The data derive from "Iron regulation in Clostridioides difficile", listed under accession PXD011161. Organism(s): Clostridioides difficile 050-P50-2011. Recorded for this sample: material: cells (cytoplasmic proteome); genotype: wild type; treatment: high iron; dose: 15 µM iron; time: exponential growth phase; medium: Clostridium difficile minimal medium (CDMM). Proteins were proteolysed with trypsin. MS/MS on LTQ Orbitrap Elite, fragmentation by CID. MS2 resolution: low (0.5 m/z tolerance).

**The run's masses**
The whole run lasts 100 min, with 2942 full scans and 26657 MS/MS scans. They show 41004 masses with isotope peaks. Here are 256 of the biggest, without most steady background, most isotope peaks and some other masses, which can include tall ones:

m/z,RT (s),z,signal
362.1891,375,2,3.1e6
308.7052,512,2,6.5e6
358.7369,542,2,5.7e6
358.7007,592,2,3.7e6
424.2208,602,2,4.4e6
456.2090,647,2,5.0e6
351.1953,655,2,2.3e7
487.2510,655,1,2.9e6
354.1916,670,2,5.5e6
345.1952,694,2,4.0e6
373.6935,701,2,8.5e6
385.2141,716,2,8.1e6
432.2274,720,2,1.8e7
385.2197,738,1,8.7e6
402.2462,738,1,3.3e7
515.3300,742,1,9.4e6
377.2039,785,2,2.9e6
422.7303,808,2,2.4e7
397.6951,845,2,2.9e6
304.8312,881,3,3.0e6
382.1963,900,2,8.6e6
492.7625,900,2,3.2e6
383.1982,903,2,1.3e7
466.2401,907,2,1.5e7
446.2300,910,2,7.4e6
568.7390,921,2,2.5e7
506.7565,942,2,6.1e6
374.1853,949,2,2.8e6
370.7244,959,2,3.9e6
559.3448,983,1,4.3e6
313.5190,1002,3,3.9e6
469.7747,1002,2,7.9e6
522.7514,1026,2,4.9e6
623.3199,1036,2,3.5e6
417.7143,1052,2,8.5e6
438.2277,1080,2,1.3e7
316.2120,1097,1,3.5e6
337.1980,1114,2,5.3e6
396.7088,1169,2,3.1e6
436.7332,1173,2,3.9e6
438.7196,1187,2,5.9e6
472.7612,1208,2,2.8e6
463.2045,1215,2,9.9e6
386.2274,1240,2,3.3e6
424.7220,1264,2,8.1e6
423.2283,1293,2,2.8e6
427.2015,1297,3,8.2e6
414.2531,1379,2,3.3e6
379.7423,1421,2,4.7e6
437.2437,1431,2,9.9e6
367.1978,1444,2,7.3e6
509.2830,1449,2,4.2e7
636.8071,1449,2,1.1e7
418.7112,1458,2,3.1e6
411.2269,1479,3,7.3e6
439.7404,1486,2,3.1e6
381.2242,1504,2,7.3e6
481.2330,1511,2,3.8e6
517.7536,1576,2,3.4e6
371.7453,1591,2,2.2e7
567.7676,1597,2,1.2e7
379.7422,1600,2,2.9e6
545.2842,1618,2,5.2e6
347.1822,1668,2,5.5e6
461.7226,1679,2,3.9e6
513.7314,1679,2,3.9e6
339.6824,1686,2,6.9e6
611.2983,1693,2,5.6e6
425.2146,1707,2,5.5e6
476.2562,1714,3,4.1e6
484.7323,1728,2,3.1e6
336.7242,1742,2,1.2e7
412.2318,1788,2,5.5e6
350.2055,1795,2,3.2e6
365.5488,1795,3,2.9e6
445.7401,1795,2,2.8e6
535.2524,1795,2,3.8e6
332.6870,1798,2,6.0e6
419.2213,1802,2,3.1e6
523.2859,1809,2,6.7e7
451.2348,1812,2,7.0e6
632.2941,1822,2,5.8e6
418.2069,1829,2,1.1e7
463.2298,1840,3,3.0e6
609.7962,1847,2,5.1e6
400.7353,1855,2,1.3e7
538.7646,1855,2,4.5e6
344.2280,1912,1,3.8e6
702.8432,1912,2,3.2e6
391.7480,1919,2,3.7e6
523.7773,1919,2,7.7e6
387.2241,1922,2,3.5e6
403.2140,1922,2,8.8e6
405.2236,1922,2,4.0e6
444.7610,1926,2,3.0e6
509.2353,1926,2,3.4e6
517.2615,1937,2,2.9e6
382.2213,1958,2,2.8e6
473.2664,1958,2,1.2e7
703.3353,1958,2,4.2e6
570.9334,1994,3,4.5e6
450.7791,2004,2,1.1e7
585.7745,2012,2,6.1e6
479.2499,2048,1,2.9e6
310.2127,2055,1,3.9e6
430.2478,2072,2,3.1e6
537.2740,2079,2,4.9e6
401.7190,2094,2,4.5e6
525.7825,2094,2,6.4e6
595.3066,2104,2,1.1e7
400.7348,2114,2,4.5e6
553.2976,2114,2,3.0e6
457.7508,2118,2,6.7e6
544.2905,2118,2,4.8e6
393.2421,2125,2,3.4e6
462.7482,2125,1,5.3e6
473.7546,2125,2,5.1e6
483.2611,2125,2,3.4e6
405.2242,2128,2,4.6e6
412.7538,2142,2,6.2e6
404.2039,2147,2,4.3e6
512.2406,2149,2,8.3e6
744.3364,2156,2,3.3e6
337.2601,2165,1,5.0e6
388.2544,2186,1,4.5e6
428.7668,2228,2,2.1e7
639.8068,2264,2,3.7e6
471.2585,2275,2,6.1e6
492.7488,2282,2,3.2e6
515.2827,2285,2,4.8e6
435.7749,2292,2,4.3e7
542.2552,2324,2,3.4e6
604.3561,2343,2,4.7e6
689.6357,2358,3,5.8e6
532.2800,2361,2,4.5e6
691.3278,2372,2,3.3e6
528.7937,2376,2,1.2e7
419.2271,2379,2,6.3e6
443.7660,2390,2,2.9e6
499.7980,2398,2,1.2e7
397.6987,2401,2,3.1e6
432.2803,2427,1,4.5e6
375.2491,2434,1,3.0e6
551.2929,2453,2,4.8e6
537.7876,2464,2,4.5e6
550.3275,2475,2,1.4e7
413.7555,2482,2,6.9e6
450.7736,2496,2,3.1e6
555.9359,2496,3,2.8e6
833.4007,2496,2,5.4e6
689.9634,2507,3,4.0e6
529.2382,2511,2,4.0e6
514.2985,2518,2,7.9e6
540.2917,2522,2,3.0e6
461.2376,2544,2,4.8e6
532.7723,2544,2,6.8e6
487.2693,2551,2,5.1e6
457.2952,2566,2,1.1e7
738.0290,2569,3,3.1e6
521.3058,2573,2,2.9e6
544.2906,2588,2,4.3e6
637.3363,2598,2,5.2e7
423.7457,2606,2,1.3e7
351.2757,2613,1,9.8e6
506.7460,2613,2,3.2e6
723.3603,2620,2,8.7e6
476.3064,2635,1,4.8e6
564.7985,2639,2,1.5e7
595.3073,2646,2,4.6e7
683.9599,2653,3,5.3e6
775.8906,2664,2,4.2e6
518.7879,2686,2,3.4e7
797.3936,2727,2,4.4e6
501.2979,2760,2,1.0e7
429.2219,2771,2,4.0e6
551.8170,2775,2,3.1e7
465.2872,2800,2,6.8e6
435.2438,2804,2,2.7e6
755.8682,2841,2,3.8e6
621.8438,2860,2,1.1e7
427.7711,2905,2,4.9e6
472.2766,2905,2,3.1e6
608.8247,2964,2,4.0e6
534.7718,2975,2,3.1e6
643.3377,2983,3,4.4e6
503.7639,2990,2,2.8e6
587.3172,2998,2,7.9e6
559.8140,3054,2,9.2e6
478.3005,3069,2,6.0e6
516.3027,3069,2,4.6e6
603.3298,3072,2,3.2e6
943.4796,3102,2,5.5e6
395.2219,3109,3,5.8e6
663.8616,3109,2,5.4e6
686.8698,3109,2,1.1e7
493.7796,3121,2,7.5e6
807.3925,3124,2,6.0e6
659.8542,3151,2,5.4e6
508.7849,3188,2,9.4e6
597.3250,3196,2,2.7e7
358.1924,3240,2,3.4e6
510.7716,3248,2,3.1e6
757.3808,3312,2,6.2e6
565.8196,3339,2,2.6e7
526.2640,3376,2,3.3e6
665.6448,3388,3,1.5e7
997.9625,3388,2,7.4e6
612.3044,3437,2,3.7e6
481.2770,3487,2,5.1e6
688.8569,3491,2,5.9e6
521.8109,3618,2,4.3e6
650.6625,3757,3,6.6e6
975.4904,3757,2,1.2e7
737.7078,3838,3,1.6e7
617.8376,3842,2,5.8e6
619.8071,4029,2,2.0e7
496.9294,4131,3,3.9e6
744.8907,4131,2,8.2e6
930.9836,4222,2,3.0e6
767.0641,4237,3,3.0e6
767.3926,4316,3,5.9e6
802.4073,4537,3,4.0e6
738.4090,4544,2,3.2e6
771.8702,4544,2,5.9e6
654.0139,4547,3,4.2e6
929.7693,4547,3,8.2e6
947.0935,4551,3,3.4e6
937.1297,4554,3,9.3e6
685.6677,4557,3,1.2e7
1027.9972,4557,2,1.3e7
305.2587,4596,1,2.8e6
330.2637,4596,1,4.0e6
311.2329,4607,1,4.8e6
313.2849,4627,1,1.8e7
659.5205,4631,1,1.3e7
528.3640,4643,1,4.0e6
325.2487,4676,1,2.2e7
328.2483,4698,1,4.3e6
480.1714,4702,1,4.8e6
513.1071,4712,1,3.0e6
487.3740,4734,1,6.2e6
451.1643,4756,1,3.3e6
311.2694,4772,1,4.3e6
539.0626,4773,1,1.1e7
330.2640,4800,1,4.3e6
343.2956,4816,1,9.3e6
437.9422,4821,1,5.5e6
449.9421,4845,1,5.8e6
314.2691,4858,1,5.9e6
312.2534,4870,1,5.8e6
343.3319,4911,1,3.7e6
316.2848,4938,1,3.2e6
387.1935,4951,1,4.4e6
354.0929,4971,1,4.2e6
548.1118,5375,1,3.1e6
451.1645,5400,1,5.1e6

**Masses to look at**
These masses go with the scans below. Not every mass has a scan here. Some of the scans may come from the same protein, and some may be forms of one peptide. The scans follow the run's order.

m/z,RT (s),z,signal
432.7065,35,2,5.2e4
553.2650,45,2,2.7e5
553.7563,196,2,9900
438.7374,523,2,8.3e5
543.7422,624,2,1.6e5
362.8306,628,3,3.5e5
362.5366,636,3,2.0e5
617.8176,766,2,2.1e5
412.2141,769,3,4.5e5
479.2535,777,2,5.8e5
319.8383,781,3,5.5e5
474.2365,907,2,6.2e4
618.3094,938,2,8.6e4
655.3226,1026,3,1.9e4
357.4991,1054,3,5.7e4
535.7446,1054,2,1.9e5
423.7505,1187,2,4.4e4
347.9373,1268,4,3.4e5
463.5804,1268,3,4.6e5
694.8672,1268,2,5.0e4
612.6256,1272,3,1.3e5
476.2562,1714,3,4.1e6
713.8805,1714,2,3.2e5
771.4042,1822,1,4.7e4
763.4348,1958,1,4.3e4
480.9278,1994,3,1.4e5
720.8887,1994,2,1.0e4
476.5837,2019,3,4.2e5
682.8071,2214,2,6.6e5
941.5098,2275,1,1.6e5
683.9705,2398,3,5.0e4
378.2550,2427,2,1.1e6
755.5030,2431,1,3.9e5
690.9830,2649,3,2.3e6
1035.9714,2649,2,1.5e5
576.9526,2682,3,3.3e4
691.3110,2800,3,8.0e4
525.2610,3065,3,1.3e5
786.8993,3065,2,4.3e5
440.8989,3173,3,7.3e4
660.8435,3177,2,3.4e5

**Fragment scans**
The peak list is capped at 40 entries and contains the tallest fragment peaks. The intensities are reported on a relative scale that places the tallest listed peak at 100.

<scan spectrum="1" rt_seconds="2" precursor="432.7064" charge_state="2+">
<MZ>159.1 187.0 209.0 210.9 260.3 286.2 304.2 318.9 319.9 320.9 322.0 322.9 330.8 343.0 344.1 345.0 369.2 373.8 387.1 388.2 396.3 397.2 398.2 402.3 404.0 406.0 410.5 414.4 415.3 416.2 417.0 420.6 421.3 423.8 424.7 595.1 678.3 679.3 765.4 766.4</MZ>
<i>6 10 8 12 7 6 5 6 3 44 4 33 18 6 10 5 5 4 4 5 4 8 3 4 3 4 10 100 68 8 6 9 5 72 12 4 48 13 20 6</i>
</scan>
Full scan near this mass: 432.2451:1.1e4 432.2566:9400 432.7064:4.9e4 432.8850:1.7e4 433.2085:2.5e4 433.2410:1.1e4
Peak assignments:
678.3	y6
765.4	y7
187.0	b2
388.2	b4
330.8	y6-H2O^2
159.1	a2
423.8	precursor-H2O^2
679.3	y6 13C
766.4	y7 13C
Suggested sequence: VSSNNESK [0.40] or other [0.60]

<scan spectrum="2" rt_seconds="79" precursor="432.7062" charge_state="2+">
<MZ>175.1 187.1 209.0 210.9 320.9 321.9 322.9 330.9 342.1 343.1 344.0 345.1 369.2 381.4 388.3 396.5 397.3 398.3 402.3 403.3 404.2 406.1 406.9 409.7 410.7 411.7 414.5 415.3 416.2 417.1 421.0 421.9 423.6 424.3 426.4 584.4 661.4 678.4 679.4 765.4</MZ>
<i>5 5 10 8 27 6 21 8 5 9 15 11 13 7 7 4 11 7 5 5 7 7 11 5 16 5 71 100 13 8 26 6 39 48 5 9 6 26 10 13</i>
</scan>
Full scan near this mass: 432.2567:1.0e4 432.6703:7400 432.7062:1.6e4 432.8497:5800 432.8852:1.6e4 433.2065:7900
Peak assignments:
678.4	y6
765.4	y7
187.1	b2
388.3	b4
661.4	y6-NH3
423.6	precursor-H2O^2
679.4	y6 13C
Suggested sequence: VSSNNESK [0.55] or other [0.45]

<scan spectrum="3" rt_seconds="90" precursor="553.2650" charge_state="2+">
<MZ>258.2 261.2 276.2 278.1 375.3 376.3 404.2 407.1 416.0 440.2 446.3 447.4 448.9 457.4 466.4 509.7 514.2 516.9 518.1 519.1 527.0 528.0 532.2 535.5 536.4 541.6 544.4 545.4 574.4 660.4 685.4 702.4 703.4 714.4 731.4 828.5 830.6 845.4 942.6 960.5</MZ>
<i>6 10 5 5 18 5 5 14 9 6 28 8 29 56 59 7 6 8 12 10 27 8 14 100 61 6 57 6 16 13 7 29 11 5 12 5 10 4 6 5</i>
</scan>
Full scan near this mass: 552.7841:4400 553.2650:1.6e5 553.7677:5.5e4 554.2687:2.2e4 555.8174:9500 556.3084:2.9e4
Peak assignments:
261.2	y2
375.3	y3
446.3	y4
574.4	y5
702.4	y6
830.6	y7
416.0	y7^2
466.4	y8^2
276.2	b3
404.2	b4
532.2	b5
660.4	b6
731.4	b7
845.4	b8
685.4	y6-NH3
457.4	y8-H2O^2
258.2	b3-H2O
514.2	b5-H2O
714.4	b7-NH3
828.5	b8-NH3
942.6	b9-NH3
544.4	precursor-H2O^2
447.4	y4 13C
703.4	y6 13C
Suggested sequence: SSTQQQANNK [0.99]

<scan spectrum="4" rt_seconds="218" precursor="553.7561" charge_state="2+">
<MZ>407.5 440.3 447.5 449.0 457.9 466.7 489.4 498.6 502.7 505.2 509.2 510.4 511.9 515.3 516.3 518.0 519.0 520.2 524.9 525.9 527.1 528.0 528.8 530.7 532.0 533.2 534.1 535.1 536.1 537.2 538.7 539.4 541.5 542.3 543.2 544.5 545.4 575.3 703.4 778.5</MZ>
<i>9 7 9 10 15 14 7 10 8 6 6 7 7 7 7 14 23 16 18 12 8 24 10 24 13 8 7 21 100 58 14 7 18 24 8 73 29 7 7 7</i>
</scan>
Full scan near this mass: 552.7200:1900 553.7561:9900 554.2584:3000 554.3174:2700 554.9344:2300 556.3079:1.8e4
Peak assignments:
575.3	y5
510.4	y9^2
515.3	b5-NH3
544.5	precursor-H2O^2
Suggested sequence: SSTQQQANN[Deamidated]K [0.50] or SSTQQQAN[Deamidated]NK [0.35] or other [0.15]

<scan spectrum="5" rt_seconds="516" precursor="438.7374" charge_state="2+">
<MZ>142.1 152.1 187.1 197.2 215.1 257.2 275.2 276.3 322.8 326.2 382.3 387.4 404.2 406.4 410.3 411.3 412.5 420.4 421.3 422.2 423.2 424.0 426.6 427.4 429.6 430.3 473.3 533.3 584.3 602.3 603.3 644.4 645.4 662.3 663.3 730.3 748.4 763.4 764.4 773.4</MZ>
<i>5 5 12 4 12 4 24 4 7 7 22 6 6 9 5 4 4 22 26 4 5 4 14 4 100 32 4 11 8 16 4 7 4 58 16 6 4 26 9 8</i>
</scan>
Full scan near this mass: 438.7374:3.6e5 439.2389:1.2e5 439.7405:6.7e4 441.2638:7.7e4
Peak assignments:
275.2	y2
404.2	y3
533.3	y4
662.3	y5
763.4	y6
382.3	y6^2
215.1	b2
473.3	b4
602.3	b5
730.3	b6
257.2	y2-H2O
644.4	y5-H2O
197.2	b2-H2O
326.2	b3-H2O
584.3	b5-H2O
187.1	a2
429.6	precursor-H2O^2
603.3	b5 13C
663.3	y5 13C
764.4	y6 13C
Suggested sequence: LTEEEKK [0.99]

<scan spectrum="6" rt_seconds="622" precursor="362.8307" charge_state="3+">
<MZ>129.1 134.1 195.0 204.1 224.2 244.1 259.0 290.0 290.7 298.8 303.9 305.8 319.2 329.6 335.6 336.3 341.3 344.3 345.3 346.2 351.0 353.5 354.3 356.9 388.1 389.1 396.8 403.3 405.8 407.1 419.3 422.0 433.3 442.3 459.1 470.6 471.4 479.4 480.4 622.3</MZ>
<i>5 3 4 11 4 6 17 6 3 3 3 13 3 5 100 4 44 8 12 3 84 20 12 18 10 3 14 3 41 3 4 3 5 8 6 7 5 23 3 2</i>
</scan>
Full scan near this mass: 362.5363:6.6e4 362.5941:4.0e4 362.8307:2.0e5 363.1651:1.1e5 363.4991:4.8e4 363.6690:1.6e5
Peak assignments:
204.1	y2
319.2	y3
224.2	y4^2
305.8	y5^2
341.3	y6^2
405.8	y7^2
479.4	y8^2
442.3	b7^2
129.1	y1-H2O
396.8	y7-H2O^2
259.0	b2-H2O
388.1	b3-H2O
356.9	precursor-H2O^3
389.1	b3-H2O 13C
Suggested sequence: EM[Oxidation]EAYKDGK [0.99]

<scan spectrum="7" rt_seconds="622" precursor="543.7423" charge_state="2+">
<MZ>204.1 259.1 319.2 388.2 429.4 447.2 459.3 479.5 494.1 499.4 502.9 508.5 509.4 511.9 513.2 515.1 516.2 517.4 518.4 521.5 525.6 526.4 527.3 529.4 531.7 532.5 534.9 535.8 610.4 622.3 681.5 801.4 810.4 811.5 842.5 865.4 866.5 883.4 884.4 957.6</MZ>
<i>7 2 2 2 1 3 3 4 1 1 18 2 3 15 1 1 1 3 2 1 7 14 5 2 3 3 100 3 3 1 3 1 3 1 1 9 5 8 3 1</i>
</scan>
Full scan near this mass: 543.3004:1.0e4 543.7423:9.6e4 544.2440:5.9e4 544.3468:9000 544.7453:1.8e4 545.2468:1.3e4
Peak assignments:
204.1	y2
319.2	y3
447.2	y4
610.4	y5
681.5	y6
810.4	y7
883.4	b7
259.1	b2-H2O
388.2	b3-H2O
459.3	b4-H2O
865.4	b7-H2O
534.9	precursor-H2O^2
811.5	y7 13C
884.4	b7 13C
Suggested sequence: EM[Oxidation]EAYKDGK [0.99]

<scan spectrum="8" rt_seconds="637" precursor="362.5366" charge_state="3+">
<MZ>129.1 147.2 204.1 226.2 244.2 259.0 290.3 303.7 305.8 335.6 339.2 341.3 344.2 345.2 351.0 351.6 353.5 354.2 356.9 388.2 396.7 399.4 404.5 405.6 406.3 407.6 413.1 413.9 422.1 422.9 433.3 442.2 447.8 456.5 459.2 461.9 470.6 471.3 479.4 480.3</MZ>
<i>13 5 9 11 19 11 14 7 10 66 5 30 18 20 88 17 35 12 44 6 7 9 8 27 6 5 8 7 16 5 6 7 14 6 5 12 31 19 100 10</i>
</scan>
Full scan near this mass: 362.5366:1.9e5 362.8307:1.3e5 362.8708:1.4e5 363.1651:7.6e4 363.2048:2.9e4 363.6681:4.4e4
Peak assignments:
147.2	y1
244.2	y2
471.3	y4
479.4	y8^2
470.6	b8^2
129.1	y1-H2O
339.2	y3-H2O
226.2	b2-NH3 or y2-H2O
422.1	b7^2 or y7^2
Suggested sequence: KNDKENIPK [0.99]

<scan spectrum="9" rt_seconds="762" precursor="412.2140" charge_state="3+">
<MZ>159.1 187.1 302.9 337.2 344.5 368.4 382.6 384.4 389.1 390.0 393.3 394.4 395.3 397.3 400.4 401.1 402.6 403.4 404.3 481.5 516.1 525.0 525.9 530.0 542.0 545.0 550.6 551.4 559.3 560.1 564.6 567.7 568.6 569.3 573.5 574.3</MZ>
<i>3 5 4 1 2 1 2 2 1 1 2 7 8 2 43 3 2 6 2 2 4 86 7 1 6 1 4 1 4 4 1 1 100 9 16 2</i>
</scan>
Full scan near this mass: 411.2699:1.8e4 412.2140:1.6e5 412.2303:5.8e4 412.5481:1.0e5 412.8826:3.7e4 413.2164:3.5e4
Peak assignments:
302.9	y5^2
481.5	y8^2
525.0	y9^2
568.6	y10^2
187.1	b2
159.1	a2
Suggested sequence: VSSNNESKLEK [0.99]

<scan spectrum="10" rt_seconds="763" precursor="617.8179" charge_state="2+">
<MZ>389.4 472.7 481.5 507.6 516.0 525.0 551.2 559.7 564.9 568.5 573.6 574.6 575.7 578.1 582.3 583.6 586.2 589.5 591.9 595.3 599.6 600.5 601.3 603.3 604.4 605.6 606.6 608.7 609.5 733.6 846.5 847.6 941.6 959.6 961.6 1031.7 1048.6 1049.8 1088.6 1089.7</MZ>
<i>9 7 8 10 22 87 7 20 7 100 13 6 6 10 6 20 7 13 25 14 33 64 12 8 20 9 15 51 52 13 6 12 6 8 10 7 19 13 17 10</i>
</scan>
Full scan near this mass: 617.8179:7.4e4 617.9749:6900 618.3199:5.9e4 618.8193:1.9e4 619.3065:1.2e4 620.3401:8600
The same neutral mass as scan 9, at another charge and at about the same time. The peaks in common include scan 9's y8^2, y9^2 and y10^2.
Peak assignments:
389.4	y3
604.4	y5
733.6	y6
847.6	y7
961.6	y8
481.5	y8^2
1048.6	y9
525.0	y9^2
568.5	y10^2
846.5	b8
959.6	b9
1088.6	b10
1031.7	y9-NH3
516.0	y9-H2O^2
941.6	b9-H2O
608.7	precursor-H2O^2
1049.8	y9 13C
1089.7	b10 13C
Suggested sequence: VSSNNESKLEK [0.99]

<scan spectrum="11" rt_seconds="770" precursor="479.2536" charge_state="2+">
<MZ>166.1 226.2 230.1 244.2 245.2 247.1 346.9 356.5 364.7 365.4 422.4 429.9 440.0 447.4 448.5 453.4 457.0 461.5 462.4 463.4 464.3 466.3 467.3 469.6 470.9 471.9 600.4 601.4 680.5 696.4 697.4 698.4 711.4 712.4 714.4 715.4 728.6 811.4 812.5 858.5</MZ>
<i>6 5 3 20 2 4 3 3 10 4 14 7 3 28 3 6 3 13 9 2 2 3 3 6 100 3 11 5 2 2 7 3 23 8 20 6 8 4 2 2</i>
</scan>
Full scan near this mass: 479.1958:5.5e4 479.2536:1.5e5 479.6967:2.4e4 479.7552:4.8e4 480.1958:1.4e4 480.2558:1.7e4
Peak assignments:
244.2	y2
600.4	y5
728.6	y6
364.7	y6^2
422.4	y7^2
230.1	b2
714.4	b6
811.4	b7
226.2	y2-H2O
453.4	y4-H2O
711.4	y6-NH3
696.4	b6-H2O
697.4	b6-NH3
698.4	b6-NH3 13C
712.4	y6-NH3 13C
715.4	b6 13C
812.5	b7 13C
Suggested sequence: NDKENIPK [0.99]

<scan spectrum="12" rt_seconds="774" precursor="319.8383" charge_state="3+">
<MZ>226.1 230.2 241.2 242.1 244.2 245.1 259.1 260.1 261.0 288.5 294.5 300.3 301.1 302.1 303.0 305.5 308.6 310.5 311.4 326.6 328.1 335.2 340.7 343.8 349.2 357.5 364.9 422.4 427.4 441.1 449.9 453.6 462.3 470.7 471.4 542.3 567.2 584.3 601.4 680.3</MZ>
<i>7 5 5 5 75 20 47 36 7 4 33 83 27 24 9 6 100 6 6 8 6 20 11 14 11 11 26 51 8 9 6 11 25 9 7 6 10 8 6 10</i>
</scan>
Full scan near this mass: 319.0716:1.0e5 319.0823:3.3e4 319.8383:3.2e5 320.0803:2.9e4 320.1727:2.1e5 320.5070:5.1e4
Same neutral mass as scan 11, in a different charge state and at about the same time. The peaks in common include scan 11's b2, y2, y6^2 and y7^2.
Peak assignments:
244.2	y2
471.4	y4
364.9	y6^2
422.4	y7^2
230.2	b2
601.4	b5
226.1	y2-H2O
357.5	y3 or b6^2
Suggested sequence: NDKENIPK [0.99]

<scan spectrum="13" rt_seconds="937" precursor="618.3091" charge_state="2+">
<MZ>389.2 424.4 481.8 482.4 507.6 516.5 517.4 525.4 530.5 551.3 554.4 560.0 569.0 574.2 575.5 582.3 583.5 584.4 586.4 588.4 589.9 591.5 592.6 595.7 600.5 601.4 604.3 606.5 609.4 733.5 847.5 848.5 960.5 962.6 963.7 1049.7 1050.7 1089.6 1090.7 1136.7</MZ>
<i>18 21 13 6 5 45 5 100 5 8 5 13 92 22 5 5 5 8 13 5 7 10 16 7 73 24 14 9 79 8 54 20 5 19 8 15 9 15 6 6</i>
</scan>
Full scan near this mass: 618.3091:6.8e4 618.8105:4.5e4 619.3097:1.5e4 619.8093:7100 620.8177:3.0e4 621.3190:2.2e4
Compared with scan 10, this peptide measures about 0.98 Da heavier. The peaks in common include that scan's y5, y6, y7, y8^2, y9^2 and y10^2.
Peak assignments:
604.3	y5
733.5	y6
847.5	y7
962.6	y8
481.8	y8^2
1049.7	y9
525.4	y9^2
1136.7	y10
569.0	y10^2
960.5	b9
1089.6	b10
586.4	y5-H2O
516.5	y9-H2O^2
560.0	y10-H2O^2
389.2	b4 or y3
424.4	y7^2 or b8^2
609.4	precursor-H2O^2
848.5	y7 13C
963.7	y8 13C
1050.7	y9 13C
1090.7	b10 13C
Suggested sequence: VSSN[Deamidated]NESKLEK [0.70] or VSSNN[Deamidated]ESKLEK [0.30]

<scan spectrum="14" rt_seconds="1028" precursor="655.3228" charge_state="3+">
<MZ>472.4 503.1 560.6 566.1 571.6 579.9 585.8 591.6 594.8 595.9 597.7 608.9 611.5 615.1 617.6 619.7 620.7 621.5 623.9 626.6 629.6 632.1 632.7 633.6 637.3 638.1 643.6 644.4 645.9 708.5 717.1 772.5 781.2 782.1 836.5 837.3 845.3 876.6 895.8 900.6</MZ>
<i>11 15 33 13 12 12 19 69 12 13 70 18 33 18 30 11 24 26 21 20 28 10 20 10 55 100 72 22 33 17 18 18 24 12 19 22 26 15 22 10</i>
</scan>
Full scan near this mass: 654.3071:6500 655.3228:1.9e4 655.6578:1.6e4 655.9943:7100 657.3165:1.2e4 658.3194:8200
Peak assignments:
876.6	y7
503.1	y8^2
617.6	y10^2
717.1	y12^2
597.7	y15^3
781.2	y13^2 or b14^2
845.3	y14^2 or b15^2
Suggested sequence: SSTQQQAN[Deamidated]NKLTEEEKK [0.20] or SSTQQQANN[Deamidated]KLTEEEKK [0.15] or SSTQQQ[Deamidated]ANNKLTEEEKK [0.05] or other [0.60]

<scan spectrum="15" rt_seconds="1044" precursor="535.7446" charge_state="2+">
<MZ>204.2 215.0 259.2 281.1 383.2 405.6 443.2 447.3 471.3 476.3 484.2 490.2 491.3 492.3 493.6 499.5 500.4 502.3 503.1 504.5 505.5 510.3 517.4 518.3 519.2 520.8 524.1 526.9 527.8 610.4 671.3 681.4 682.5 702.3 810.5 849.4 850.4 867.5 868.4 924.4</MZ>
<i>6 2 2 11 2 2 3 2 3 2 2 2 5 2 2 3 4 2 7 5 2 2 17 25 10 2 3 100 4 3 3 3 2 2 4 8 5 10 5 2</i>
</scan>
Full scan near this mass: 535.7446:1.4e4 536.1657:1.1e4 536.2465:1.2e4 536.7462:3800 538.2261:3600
Against scan 7, this peptide measures about 16.00 Da lighter. The peaks in common include scan 7's y2, y4, y5, y6 and y7. Moved by the same mass: that scan's b7 to 867.5.
Peak assignments:
204.2	y2
447.3	y4
610.4	y5
681.4	y6
810.5	y7
471.3	y8^2
867.5	b7
924.4	b8
443.2	b4-H2O
849.4	b7-H2O
526.9	precursor-H2O^2
868.4	b7 13C
Suggested sequence: EMEAYKDGK [0.99]

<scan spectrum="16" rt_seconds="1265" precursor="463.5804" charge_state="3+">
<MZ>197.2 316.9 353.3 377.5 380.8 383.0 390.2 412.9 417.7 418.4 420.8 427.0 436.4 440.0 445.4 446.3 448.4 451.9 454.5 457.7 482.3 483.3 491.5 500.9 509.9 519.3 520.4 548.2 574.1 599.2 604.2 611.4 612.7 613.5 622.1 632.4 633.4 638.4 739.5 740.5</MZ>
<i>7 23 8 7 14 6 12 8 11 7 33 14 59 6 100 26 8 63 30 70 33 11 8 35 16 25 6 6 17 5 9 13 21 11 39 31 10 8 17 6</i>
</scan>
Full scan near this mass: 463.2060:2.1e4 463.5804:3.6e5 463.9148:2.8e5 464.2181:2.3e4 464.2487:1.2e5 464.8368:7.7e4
Peak assignments:
390.2	y3
519.3	y4
632.4	y5
316.9	y5^2
380.8	y6^2
445.4	y7^2
509.9	y8^2
574.1	y9^2
383.0	y9^3
420.8	y10^3
622.1	b10^2
353.3	b3-H2O
482.3	b4-H2O
611.4	b5-H2O
739.5	b6-H2O
427.0	b7-H2O^2
491.5	b8-H2O^2
548.2	b9-H2O^2
457.7	precursor-H2O^3
483.3	b4-H2O 13C
520.4	y4 13C
633.4	y5 13C
740.5	b6-H2O 13C
Suggested sequence: EIKEEKLENEK [0.99]

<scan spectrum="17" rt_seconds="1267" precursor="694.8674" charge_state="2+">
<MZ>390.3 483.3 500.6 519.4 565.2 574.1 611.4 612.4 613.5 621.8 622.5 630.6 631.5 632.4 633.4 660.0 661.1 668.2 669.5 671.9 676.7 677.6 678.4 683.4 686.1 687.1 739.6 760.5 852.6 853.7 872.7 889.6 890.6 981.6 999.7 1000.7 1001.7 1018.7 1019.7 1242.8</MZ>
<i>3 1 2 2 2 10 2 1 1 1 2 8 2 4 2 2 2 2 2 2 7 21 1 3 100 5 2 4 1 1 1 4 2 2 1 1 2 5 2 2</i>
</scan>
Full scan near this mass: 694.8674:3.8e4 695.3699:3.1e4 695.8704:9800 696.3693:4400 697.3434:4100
The same neutral mass as scan 16, in a different charge state and at about the same time. Recurring here: that scan's y3, y5 and y9^2.
Peak assignments:
390.3	y3
632.4	y5
760.5	y6
889.6	y7
1018.7	y8
574.1	y9^2
630.6	y10^2
739.6	b6-H2O
686.1	precursor-H2O^2
633.4	y5 13C
890.6	y7 13C
1019.7	y8 13C
Suggested sequence: EIKEEKLENEK [0.99]

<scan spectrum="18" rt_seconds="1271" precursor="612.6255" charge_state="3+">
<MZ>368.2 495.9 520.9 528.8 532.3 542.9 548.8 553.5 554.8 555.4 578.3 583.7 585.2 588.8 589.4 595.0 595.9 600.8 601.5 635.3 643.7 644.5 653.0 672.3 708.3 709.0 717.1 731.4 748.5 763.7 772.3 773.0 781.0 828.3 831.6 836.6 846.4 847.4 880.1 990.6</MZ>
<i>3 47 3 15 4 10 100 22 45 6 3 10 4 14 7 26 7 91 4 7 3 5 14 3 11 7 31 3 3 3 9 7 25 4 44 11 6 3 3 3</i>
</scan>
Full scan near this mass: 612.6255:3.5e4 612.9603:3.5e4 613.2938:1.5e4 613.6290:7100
Peak assignments:
635.3	y5
748.5	y6
990.6	y8
495.9	y8^2
553.5	y9^2
588.8	y10^2
653.0	y11^2
717.1	y12^2
831.6	y14^2
554.8	y14^3
583.7	y15^3
532.3	b5
846.4	b8
601.5	b11^2
836.6	b15-H2O^2
781.0	y13^2 or b14^2
847.4	b8 13C
Suggested sequence: SSTQQQAN[Deamidated]NKLTEEEK [0.90] or SSTQQQANN[Deamidated]KLTEEEK [0.05]

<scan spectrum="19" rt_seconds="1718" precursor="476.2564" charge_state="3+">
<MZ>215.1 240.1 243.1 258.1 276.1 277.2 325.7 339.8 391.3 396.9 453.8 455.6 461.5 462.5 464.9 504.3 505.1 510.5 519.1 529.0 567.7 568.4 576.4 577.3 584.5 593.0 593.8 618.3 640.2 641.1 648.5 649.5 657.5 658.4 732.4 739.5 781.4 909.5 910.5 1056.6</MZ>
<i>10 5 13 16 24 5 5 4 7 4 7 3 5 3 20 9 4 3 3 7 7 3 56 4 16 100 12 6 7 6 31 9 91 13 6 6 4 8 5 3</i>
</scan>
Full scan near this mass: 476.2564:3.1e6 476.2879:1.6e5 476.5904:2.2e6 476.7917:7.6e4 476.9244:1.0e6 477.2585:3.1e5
Peak assignments:
276.1	y2
391.3	y3
504.3	y4
618.3	y5
732.4	y6
1056.6	y9
529.0	y9^2
593.0	y10^2
657.5	y11^2
243.1	b2
576.4	b10^2
258.1	y2-H2O
584.5	y10-NH3^2
648.5	y11-H2O^2
215.1	a2
505.1	y4 13C
Suggested sequence: IEKPINNNLDEK [0.99]

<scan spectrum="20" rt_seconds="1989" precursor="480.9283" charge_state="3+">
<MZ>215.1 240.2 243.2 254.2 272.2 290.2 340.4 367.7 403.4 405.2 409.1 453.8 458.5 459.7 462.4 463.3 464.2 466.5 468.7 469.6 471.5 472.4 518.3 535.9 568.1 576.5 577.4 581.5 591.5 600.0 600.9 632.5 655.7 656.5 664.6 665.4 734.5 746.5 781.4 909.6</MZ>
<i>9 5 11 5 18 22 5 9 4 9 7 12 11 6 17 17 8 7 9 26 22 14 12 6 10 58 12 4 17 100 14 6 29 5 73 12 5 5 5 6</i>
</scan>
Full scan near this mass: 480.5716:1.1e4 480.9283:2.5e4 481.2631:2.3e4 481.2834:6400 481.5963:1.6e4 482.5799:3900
Compared with scan 19, the neutral mass is about 14.02 Da heavier. The peaks in common include scan 19's b2 and b10^2. Shifted by that mass, divided by the ion's charge: that scan's y2 to 290.2, y4 to 518.3, y6 to 746.5, y9^2 to 535.9, y10^2 to 600.0.
Peak assignments:
290.2	y2
518.3	y4
746.5	y6
535.9	y9^2
600.0	y10^2
664.6	y11^2
243.2	b2
581.5	b5
462.4	b8^2
576.5	b10^2
272.2	y2-H2O
215.1	a2
405.2	y3 or b7^2
Suggested sequence: IEKPINNNLDE[Methyl]K [0.90]

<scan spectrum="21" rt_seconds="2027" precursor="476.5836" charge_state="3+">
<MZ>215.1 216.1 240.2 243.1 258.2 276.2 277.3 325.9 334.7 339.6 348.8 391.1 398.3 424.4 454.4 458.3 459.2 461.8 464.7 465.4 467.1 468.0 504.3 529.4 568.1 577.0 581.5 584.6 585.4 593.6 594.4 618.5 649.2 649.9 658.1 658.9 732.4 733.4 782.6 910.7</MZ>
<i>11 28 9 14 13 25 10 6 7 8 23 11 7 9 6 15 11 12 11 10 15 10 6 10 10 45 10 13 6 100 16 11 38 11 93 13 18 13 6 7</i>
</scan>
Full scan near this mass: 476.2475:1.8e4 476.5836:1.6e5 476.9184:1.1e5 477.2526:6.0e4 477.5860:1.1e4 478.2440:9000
Against scan 19, this peptide measures about 0.98 Da heavier. Shared peaks include that scan's b2, y2, y3, y4, y5, y6 and y9^2.
Peak assignments:
276.2	y2
391.1	y3
504.3	y4
618.5	y5
732.4	y6
424.4	y7^2
529.4	y9^2
593.6	y10^2
658.1	y11^2
243.1	b2
581.5	b5
348.8	b6^2
577.0	b10^2
258.2	y2-H2O
339.6	b6-H2O^2
215.1	a2
Suggested sequence: IEKPIN[Deamidated]NNLDEK [0.65] or IEKPINN[Deamidated]NLDEK [0.25] or IEKPINNN[Deamidated]LDEK [0.05]

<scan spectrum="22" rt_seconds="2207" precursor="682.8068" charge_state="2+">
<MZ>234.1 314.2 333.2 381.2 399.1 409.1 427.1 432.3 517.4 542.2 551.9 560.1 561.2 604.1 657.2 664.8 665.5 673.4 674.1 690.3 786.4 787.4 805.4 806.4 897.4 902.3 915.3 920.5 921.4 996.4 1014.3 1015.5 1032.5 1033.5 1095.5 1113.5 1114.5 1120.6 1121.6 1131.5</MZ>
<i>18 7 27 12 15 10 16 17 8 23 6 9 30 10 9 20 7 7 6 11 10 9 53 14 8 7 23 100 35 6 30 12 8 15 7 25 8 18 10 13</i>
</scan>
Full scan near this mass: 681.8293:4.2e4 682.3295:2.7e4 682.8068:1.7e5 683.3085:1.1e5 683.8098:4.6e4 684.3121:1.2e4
Peak assignments:
234.1	y2
333.2	y3
432.3	y4
561.2	y5
690.3	y6
805.4	y7
920.5	y8
1033.5	y9
517.4	y9^2
1120.6	y10
560.1	b5
1032.5	b9
1131.5	b10
673.4	y6-NH3
902.3	y8-H2O
551.9	y10-H2O^2
314.2	b3-H2O
427.1	b4-H2O
542.2	b5-H2O
657.2	b6-H2O
786.4	b7-H2O
915.3	b8-H2O
1014.3	b9-H2O
1113.5	b10-H2O
806.4	y7 13C
921.4	y8 13C
1114.5	b10-H2O 13C
1121.6	y10 13C
Suggested sequence: EDSLDDEEVVSK [0.99]

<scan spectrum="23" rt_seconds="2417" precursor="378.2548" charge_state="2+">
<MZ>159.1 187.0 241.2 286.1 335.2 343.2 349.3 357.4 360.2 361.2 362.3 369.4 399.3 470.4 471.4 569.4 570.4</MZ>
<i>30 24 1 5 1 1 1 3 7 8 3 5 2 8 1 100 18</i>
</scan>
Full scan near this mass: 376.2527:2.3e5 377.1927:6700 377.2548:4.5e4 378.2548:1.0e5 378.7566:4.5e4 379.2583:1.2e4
Peak assignments:
357.4	y3
470.4	y4
569.4	y5
187.0	b2
286.1	b3
399.3	b4
159.1	a2
369.4	precursor-H2O^2
471.4	y4 13C
570.4	y5 13C
Suggested sequence: SVVIPIK [0.99]

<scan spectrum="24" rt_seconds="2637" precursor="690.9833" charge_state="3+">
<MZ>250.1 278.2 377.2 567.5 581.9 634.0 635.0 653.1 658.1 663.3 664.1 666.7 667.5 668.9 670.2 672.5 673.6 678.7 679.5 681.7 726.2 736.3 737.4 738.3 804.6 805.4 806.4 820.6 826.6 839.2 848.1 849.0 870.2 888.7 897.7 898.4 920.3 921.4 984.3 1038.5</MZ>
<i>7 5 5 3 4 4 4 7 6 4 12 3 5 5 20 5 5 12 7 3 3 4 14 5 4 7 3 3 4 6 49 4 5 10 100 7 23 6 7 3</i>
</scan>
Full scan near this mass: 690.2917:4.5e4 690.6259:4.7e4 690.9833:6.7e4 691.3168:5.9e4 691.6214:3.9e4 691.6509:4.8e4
Peak assignments:
805.4	y7
920.3	y8
804.6	y14^2
848.1	y15^2
897.7	y16^2
278.2	b2
377.2	b3
1038.5	b9
634.0	b11^2
820.6	b14^2
888.7	y16-H2O^2
250.1	a2
806.4	y7 13C
921.4	y8 13C
Suggested sequence: NYVSDKEDSLDDEEVVSK [0.90]

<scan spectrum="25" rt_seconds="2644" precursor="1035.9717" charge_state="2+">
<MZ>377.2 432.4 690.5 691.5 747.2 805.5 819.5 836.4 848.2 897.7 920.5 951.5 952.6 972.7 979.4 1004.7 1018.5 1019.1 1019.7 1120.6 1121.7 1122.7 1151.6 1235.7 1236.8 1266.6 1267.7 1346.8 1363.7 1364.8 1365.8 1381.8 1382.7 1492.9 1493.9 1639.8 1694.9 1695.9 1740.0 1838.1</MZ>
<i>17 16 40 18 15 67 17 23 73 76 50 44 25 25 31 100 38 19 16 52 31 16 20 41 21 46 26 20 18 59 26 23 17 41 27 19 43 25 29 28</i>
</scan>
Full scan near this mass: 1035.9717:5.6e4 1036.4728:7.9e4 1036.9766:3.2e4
The same neutral mass as scan 24, at another charge and at about the same time. The peaks in common include that scan's b3, y7, y8, y15^2 and y16^2.
Peak assignments:
432.4	y4
690.5	y6
805.5	y7
920.5	y8
1120.6	y10
1235.7	y11
1364.8	y12
1492.9	y13
747.2	y13^2
1694.9	y15
848.2	y15^2
897.7	y16^2
979.4	y17^2
377.2	b3
836.4	b7
951.5	b8
1151.6	b10
1266.6	b11
1381.8	b12
1639.8	b14
1838.1	b16
1346.8	y12-H2O
819.5	b7-NH3
1363.7	b12-H2O
691.5	y6 13C
952.6	b8 13C
1121.7	y10 13C
1236.8	y11 13C
1267.7	b11 13C
1365.8	y12 13C
1382.7	b12 13C
1493.9	y13 13C
1695.9	y15 13C
Suggested sequence: NYVSDKEDSLDDEEVVSK [0.99]

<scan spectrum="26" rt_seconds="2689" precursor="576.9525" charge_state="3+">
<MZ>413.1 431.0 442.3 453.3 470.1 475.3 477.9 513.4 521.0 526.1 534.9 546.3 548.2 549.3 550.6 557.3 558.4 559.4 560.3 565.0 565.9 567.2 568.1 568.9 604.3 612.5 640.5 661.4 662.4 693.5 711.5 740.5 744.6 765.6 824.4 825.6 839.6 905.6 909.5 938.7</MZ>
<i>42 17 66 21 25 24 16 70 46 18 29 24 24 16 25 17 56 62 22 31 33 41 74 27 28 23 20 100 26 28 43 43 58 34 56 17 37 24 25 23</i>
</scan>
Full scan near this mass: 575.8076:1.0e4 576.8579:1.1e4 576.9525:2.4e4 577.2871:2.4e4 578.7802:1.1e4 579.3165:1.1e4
Peak assignments:
475.3	y4
604.3	y5
661.4	y6
824.4	y7
413.1	y7^2
744.6	y13^2
905.6	b8
453.3	b8^2
534.9	b9^2
662.4	y6 13C
825.6	y7 13C
Suggested sequence: IKIGDYSQYGEAQEK [0.90]

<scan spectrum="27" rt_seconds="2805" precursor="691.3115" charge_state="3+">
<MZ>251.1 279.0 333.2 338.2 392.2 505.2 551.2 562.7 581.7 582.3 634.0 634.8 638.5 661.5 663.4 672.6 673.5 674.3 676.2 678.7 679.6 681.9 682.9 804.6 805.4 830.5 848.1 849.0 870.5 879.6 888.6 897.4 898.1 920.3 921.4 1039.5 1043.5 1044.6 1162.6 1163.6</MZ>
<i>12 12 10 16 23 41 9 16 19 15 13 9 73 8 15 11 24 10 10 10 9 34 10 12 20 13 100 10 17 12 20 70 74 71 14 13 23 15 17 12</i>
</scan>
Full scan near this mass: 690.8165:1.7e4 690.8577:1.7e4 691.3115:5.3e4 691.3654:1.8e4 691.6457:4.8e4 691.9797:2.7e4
Compared with scan 25, the neutral mass is about 0.98 Da heavier. Shared peaks include that scan's y7, y8, y15^2 and y16^2.
Peak assignments:
333.2	y3
805.4	y7
920.3	y8
804.6	y14^2
848.1	y15^2
897.4	y16^2
279.0	b2
1039.5	b9
870.5	b15^2
251.1	a2
921.4	y8 13C
Suggested sequence: N[Deamidated]YVSDKEDSLDDEEVVSK [0.85] or other [0.15]

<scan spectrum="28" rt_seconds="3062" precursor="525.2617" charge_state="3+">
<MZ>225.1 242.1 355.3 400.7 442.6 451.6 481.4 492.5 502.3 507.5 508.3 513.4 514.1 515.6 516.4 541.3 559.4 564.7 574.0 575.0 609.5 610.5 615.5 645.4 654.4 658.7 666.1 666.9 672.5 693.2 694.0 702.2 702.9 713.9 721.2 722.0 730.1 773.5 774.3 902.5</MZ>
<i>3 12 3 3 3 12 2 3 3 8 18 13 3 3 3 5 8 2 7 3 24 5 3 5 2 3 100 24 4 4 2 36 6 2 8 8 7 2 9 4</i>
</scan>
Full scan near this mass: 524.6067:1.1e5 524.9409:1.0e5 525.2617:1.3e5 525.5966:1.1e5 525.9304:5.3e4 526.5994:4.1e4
Peak assignments:
645.4	y5
774.3	y6
902.5	y7
451.6	y7^2
508.3	y8^2
615.5	y10^2
702.2	y12^2
559.4	b6
672.5	b7
513.4	y4-NH3
541.3	b6-H2O
654.4	b7-H2O
Suggested sequence: GISSTIIQEN[Deamidated]GYYK [0.90]

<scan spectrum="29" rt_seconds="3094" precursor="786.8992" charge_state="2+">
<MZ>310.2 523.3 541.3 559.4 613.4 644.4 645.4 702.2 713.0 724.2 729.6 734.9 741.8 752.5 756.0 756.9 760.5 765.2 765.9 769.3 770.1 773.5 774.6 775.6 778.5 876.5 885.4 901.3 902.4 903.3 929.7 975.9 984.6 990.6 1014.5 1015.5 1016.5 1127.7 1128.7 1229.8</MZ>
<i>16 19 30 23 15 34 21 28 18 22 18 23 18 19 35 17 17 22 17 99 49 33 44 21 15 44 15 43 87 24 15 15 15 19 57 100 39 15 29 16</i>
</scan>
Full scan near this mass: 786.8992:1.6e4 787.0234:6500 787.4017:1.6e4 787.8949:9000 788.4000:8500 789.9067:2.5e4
Peak assignments:
310.2	y2
644.4	y5
773.5	y6
901.3	y7
1014.5	y8
1127.7	y9
702.2	y12^2
559.4	b6
929.7	b9
541.3	b6-H2O
Suggested sequence: GISSTIIQENGYYK [0.99]

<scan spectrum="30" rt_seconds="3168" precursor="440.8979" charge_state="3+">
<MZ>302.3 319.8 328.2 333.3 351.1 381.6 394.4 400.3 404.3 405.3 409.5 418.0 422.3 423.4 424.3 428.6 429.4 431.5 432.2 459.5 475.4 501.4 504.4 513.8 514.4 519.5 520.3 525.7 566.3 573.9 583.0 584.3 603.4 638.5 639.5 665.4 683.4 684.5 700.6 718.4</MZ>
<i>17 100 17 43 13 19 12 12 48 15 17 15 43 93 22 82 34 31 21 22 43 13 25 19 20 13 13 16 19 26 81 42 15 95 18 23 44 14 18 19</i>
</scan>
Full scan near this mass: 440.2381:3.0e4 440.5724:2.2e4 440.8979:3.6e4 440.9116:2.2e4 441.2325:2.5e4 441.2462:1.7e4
Peak assignments:
404.3	y4
475.4	y5
638.5	y6
319.8	y6^2
501.4	y9^2
583.0	y10^2
584.3	b5
683.4	b6
459.5	b8^2
566.3	b5-H2O
665.4	b6-H2O
333.3	b6-H2O^2
405.3	y4 13C
639.5	y6 13C
684.5	b6 13C
Suggested sequence: GVYYTVYAGSLK [0.99]

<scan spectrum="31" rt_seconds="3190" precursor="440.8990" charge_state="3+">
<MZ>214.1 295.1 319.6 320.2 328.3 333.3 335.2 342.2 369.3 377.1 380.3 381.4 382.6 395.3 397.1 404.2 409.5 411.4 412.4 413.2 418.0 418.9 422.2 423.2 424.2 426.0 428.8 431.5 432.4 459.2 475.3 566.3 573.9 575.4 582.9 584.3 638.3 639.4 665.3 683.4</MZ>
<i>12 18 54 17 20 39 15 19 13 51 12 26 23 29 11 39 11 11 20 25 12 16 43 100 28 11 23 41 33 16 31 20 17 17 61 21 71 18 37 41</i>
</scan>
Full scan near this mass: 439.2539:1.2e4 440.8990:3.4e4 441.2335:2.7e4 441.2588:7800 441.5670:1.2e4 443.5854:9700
Same precursor as scan 30 and at about the same time. Recurring here: scan 30's b5, b6, b8^2, y4, y5, y6, y6^2 and y10^2.
Peak assignments:
404.2	y4
475.3	y5
638.3	y6
319.6	y6^2
369.3	y7^2
582.9	y10^2
584.3	b5
683.4	b6
342.2	b6^2
459.2	b8^2
566.3	b5-H2O
333.3	b6-H2O^2
639.4	y6 13C
Suggested sequence: GVYYTVYAGSLK [0.99]

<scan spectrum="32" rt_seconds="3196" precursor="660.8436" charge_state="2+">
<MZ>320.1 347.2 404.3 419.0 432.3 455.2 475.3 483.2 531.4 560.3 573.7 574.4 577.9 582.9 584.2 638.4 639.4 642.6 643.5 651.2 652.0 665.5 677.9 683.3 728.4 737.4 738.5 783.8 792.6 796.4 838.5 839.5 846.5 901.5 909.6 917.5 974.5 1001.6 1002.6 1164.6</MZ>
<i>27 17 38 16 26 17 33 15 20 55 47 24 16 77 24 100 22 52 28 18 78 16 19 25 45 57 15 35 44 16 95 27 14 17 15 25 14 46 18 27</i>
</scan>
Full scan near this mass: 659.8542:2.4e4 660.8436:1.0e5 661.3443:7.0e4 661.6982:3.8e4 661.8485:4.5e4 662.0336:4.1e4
Same neutral mass as scan 30, in a different charge state and at about the same time. The peaks in common include that scan's b5, b6, y4, y5, y6 and y10^2.
Peak assignments:
347.2	y3
404.3	y4
475.3	y5
638.4	y6
737.4	y7
838.5	y8
1001.6	y9
1164.6	y10
582.9	y10^2
320.1	b3
483.2	b4
584.2	b5
683.3	b6
846.5	b7
917.5	b8
974.5	b9
455.2	a4
652.0	precursor-H2O^2
639.4	y6 13C
738.5	y7 13C
839.5	y8 13C
1002.6	y9 13C
Suggested sequence: GVYYTVYAGSLK [0.99]

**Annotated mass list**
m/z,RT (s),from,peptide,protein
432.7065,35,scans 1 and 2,VSSNNESK (uncertain),"Sporulation protein (Q183F0), if the peptide is right"
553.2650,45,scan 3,SSTQQQANNK,Sporulation protein (Q183F0)
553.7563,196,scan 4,SSTQQQANN[Deamidated]K (site uncertain),Sporulation protein (Q183F0)
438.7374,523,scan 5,LTEEEKK,Sporulation protein (Q183F0)
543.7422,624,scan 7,EM[Oxidation]EAYKDGK,Sporulation protein (Q183F0)
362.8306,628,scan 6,EM[Oxidation]EAYKDGK,Sporulation protein (Q183F0)
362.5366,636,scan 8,KNDKENIPK,Sporulation protein (Q183F0)
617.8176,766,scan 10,VSSNNESKLEK,Sporulation protein (Q183F0)
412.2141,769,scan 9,VSSNNESKLEK,Sporulation protein (Q183F0)
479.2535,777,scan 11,NDKENIPK,Sporulation protein (Q183F0)
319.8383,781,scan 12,NDKENIPK,Sporulation protein (Q183F0)
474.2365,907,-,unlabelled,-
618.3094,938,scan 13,VSSN[Deamidated]NESKLEK (site uncertain),Sporulation protein (Q183F0)
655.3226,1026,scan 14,SSTQQQAN[Deamidated]NKLTEEEKK (only a guess),"Sporulation protein (Q183F0), if the peptide is right"
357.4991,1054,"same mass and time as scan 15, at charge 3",EMEAYKDGK,Sporulation protein (Q183F0)
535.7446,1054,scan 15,EMEAYKDGK,Sporulation protein (Q183F0)
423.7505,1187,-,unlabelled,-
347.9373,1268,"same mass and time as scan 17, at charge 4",EIKEEKLENEK,Sporulation protein (Q183F0)
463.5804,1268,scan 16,EIKEEKLENEK,Sporulation protein (Q183F0)
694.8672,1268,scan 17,EIKEEKLENEK,Sporulation protein (Q183F0)
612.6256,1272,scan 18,SSTQQQAN[Deamidated]NKLTEEEK (site uncertain),Sporulation protein (Q183F0)
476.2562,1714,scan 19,IEKPINNNLDEK,Sporulation protein (Q183F0)
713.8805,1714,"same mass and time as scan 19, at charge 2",IEKPINNNLDEK,Sporulation protein (Q183F0)
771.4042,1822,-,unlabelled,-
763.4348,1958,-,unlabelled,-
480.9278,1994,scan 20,IEKPINNNLDE[Methyl]K,Sporulation protein (Q183F0)
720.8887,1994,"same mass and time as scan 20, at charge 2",IEKPINNNLDE[Methyl]K,Sporulation protein (Q183F0)
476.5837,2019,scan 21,IEKPIN[Deamidated]NNLDEK (site uncertain),Sporulation protein (Q183F0)
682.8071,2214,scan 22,EDSLDDEEVVSK,Sporulation protein (Q183F0)
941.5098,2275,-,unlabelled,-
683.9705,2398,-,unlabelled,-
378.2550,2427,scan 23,SVVIPIK,Sporulation protein (Q183F0)
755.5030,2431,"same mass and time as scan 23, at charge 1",SVVIPIK,Sporulation protein (Q183F0)
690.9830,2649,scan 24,NYVSDKEDSLDDEEVVSK,Sporulation protein (Q183F0)
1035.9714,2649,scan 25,NYVSDKEDSLDDEEVVSK,Sporulation protein (Q183F0)
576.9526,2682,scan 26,IKIGDYSQYGEAQEK,Sporulation protein (Q183F0)
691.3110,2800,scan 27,N[Deamidated]YVSDKEDSLDDEEVVSK,Sporulation protein (Q183F0)
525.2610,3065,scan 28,GISSTIIQEN[Deamidated]GYYK,Sporulation protein (Q183F0)
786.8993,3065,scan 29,GISSTIIQENGYYK,Sporulation protein (Q183F0)
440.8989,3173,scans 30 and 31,GVYYTVYAGSLK,Sporulation protein (Q183F0)
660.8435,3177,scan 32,GVYYTVYAGSLK,Sporulation protein (Q183F0)

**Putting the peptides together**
- Scans 3, 4, 5, 6, 7, 8, 9, 10, 11, 12, 13, 15, 16, 17, 18, 19, 20, 21, 22, 23, 24, 25, 26, 27, 28, 29, 30, 31 and 32: 15 peptides of Sporulation protein (CD630_27170, Q183F0). These scans cover residues 528-550, 562-579, 605-622, 652-677, 709-729 and 745-773 of its 847 residues. Scans 1, 2 and 14 may belong here too.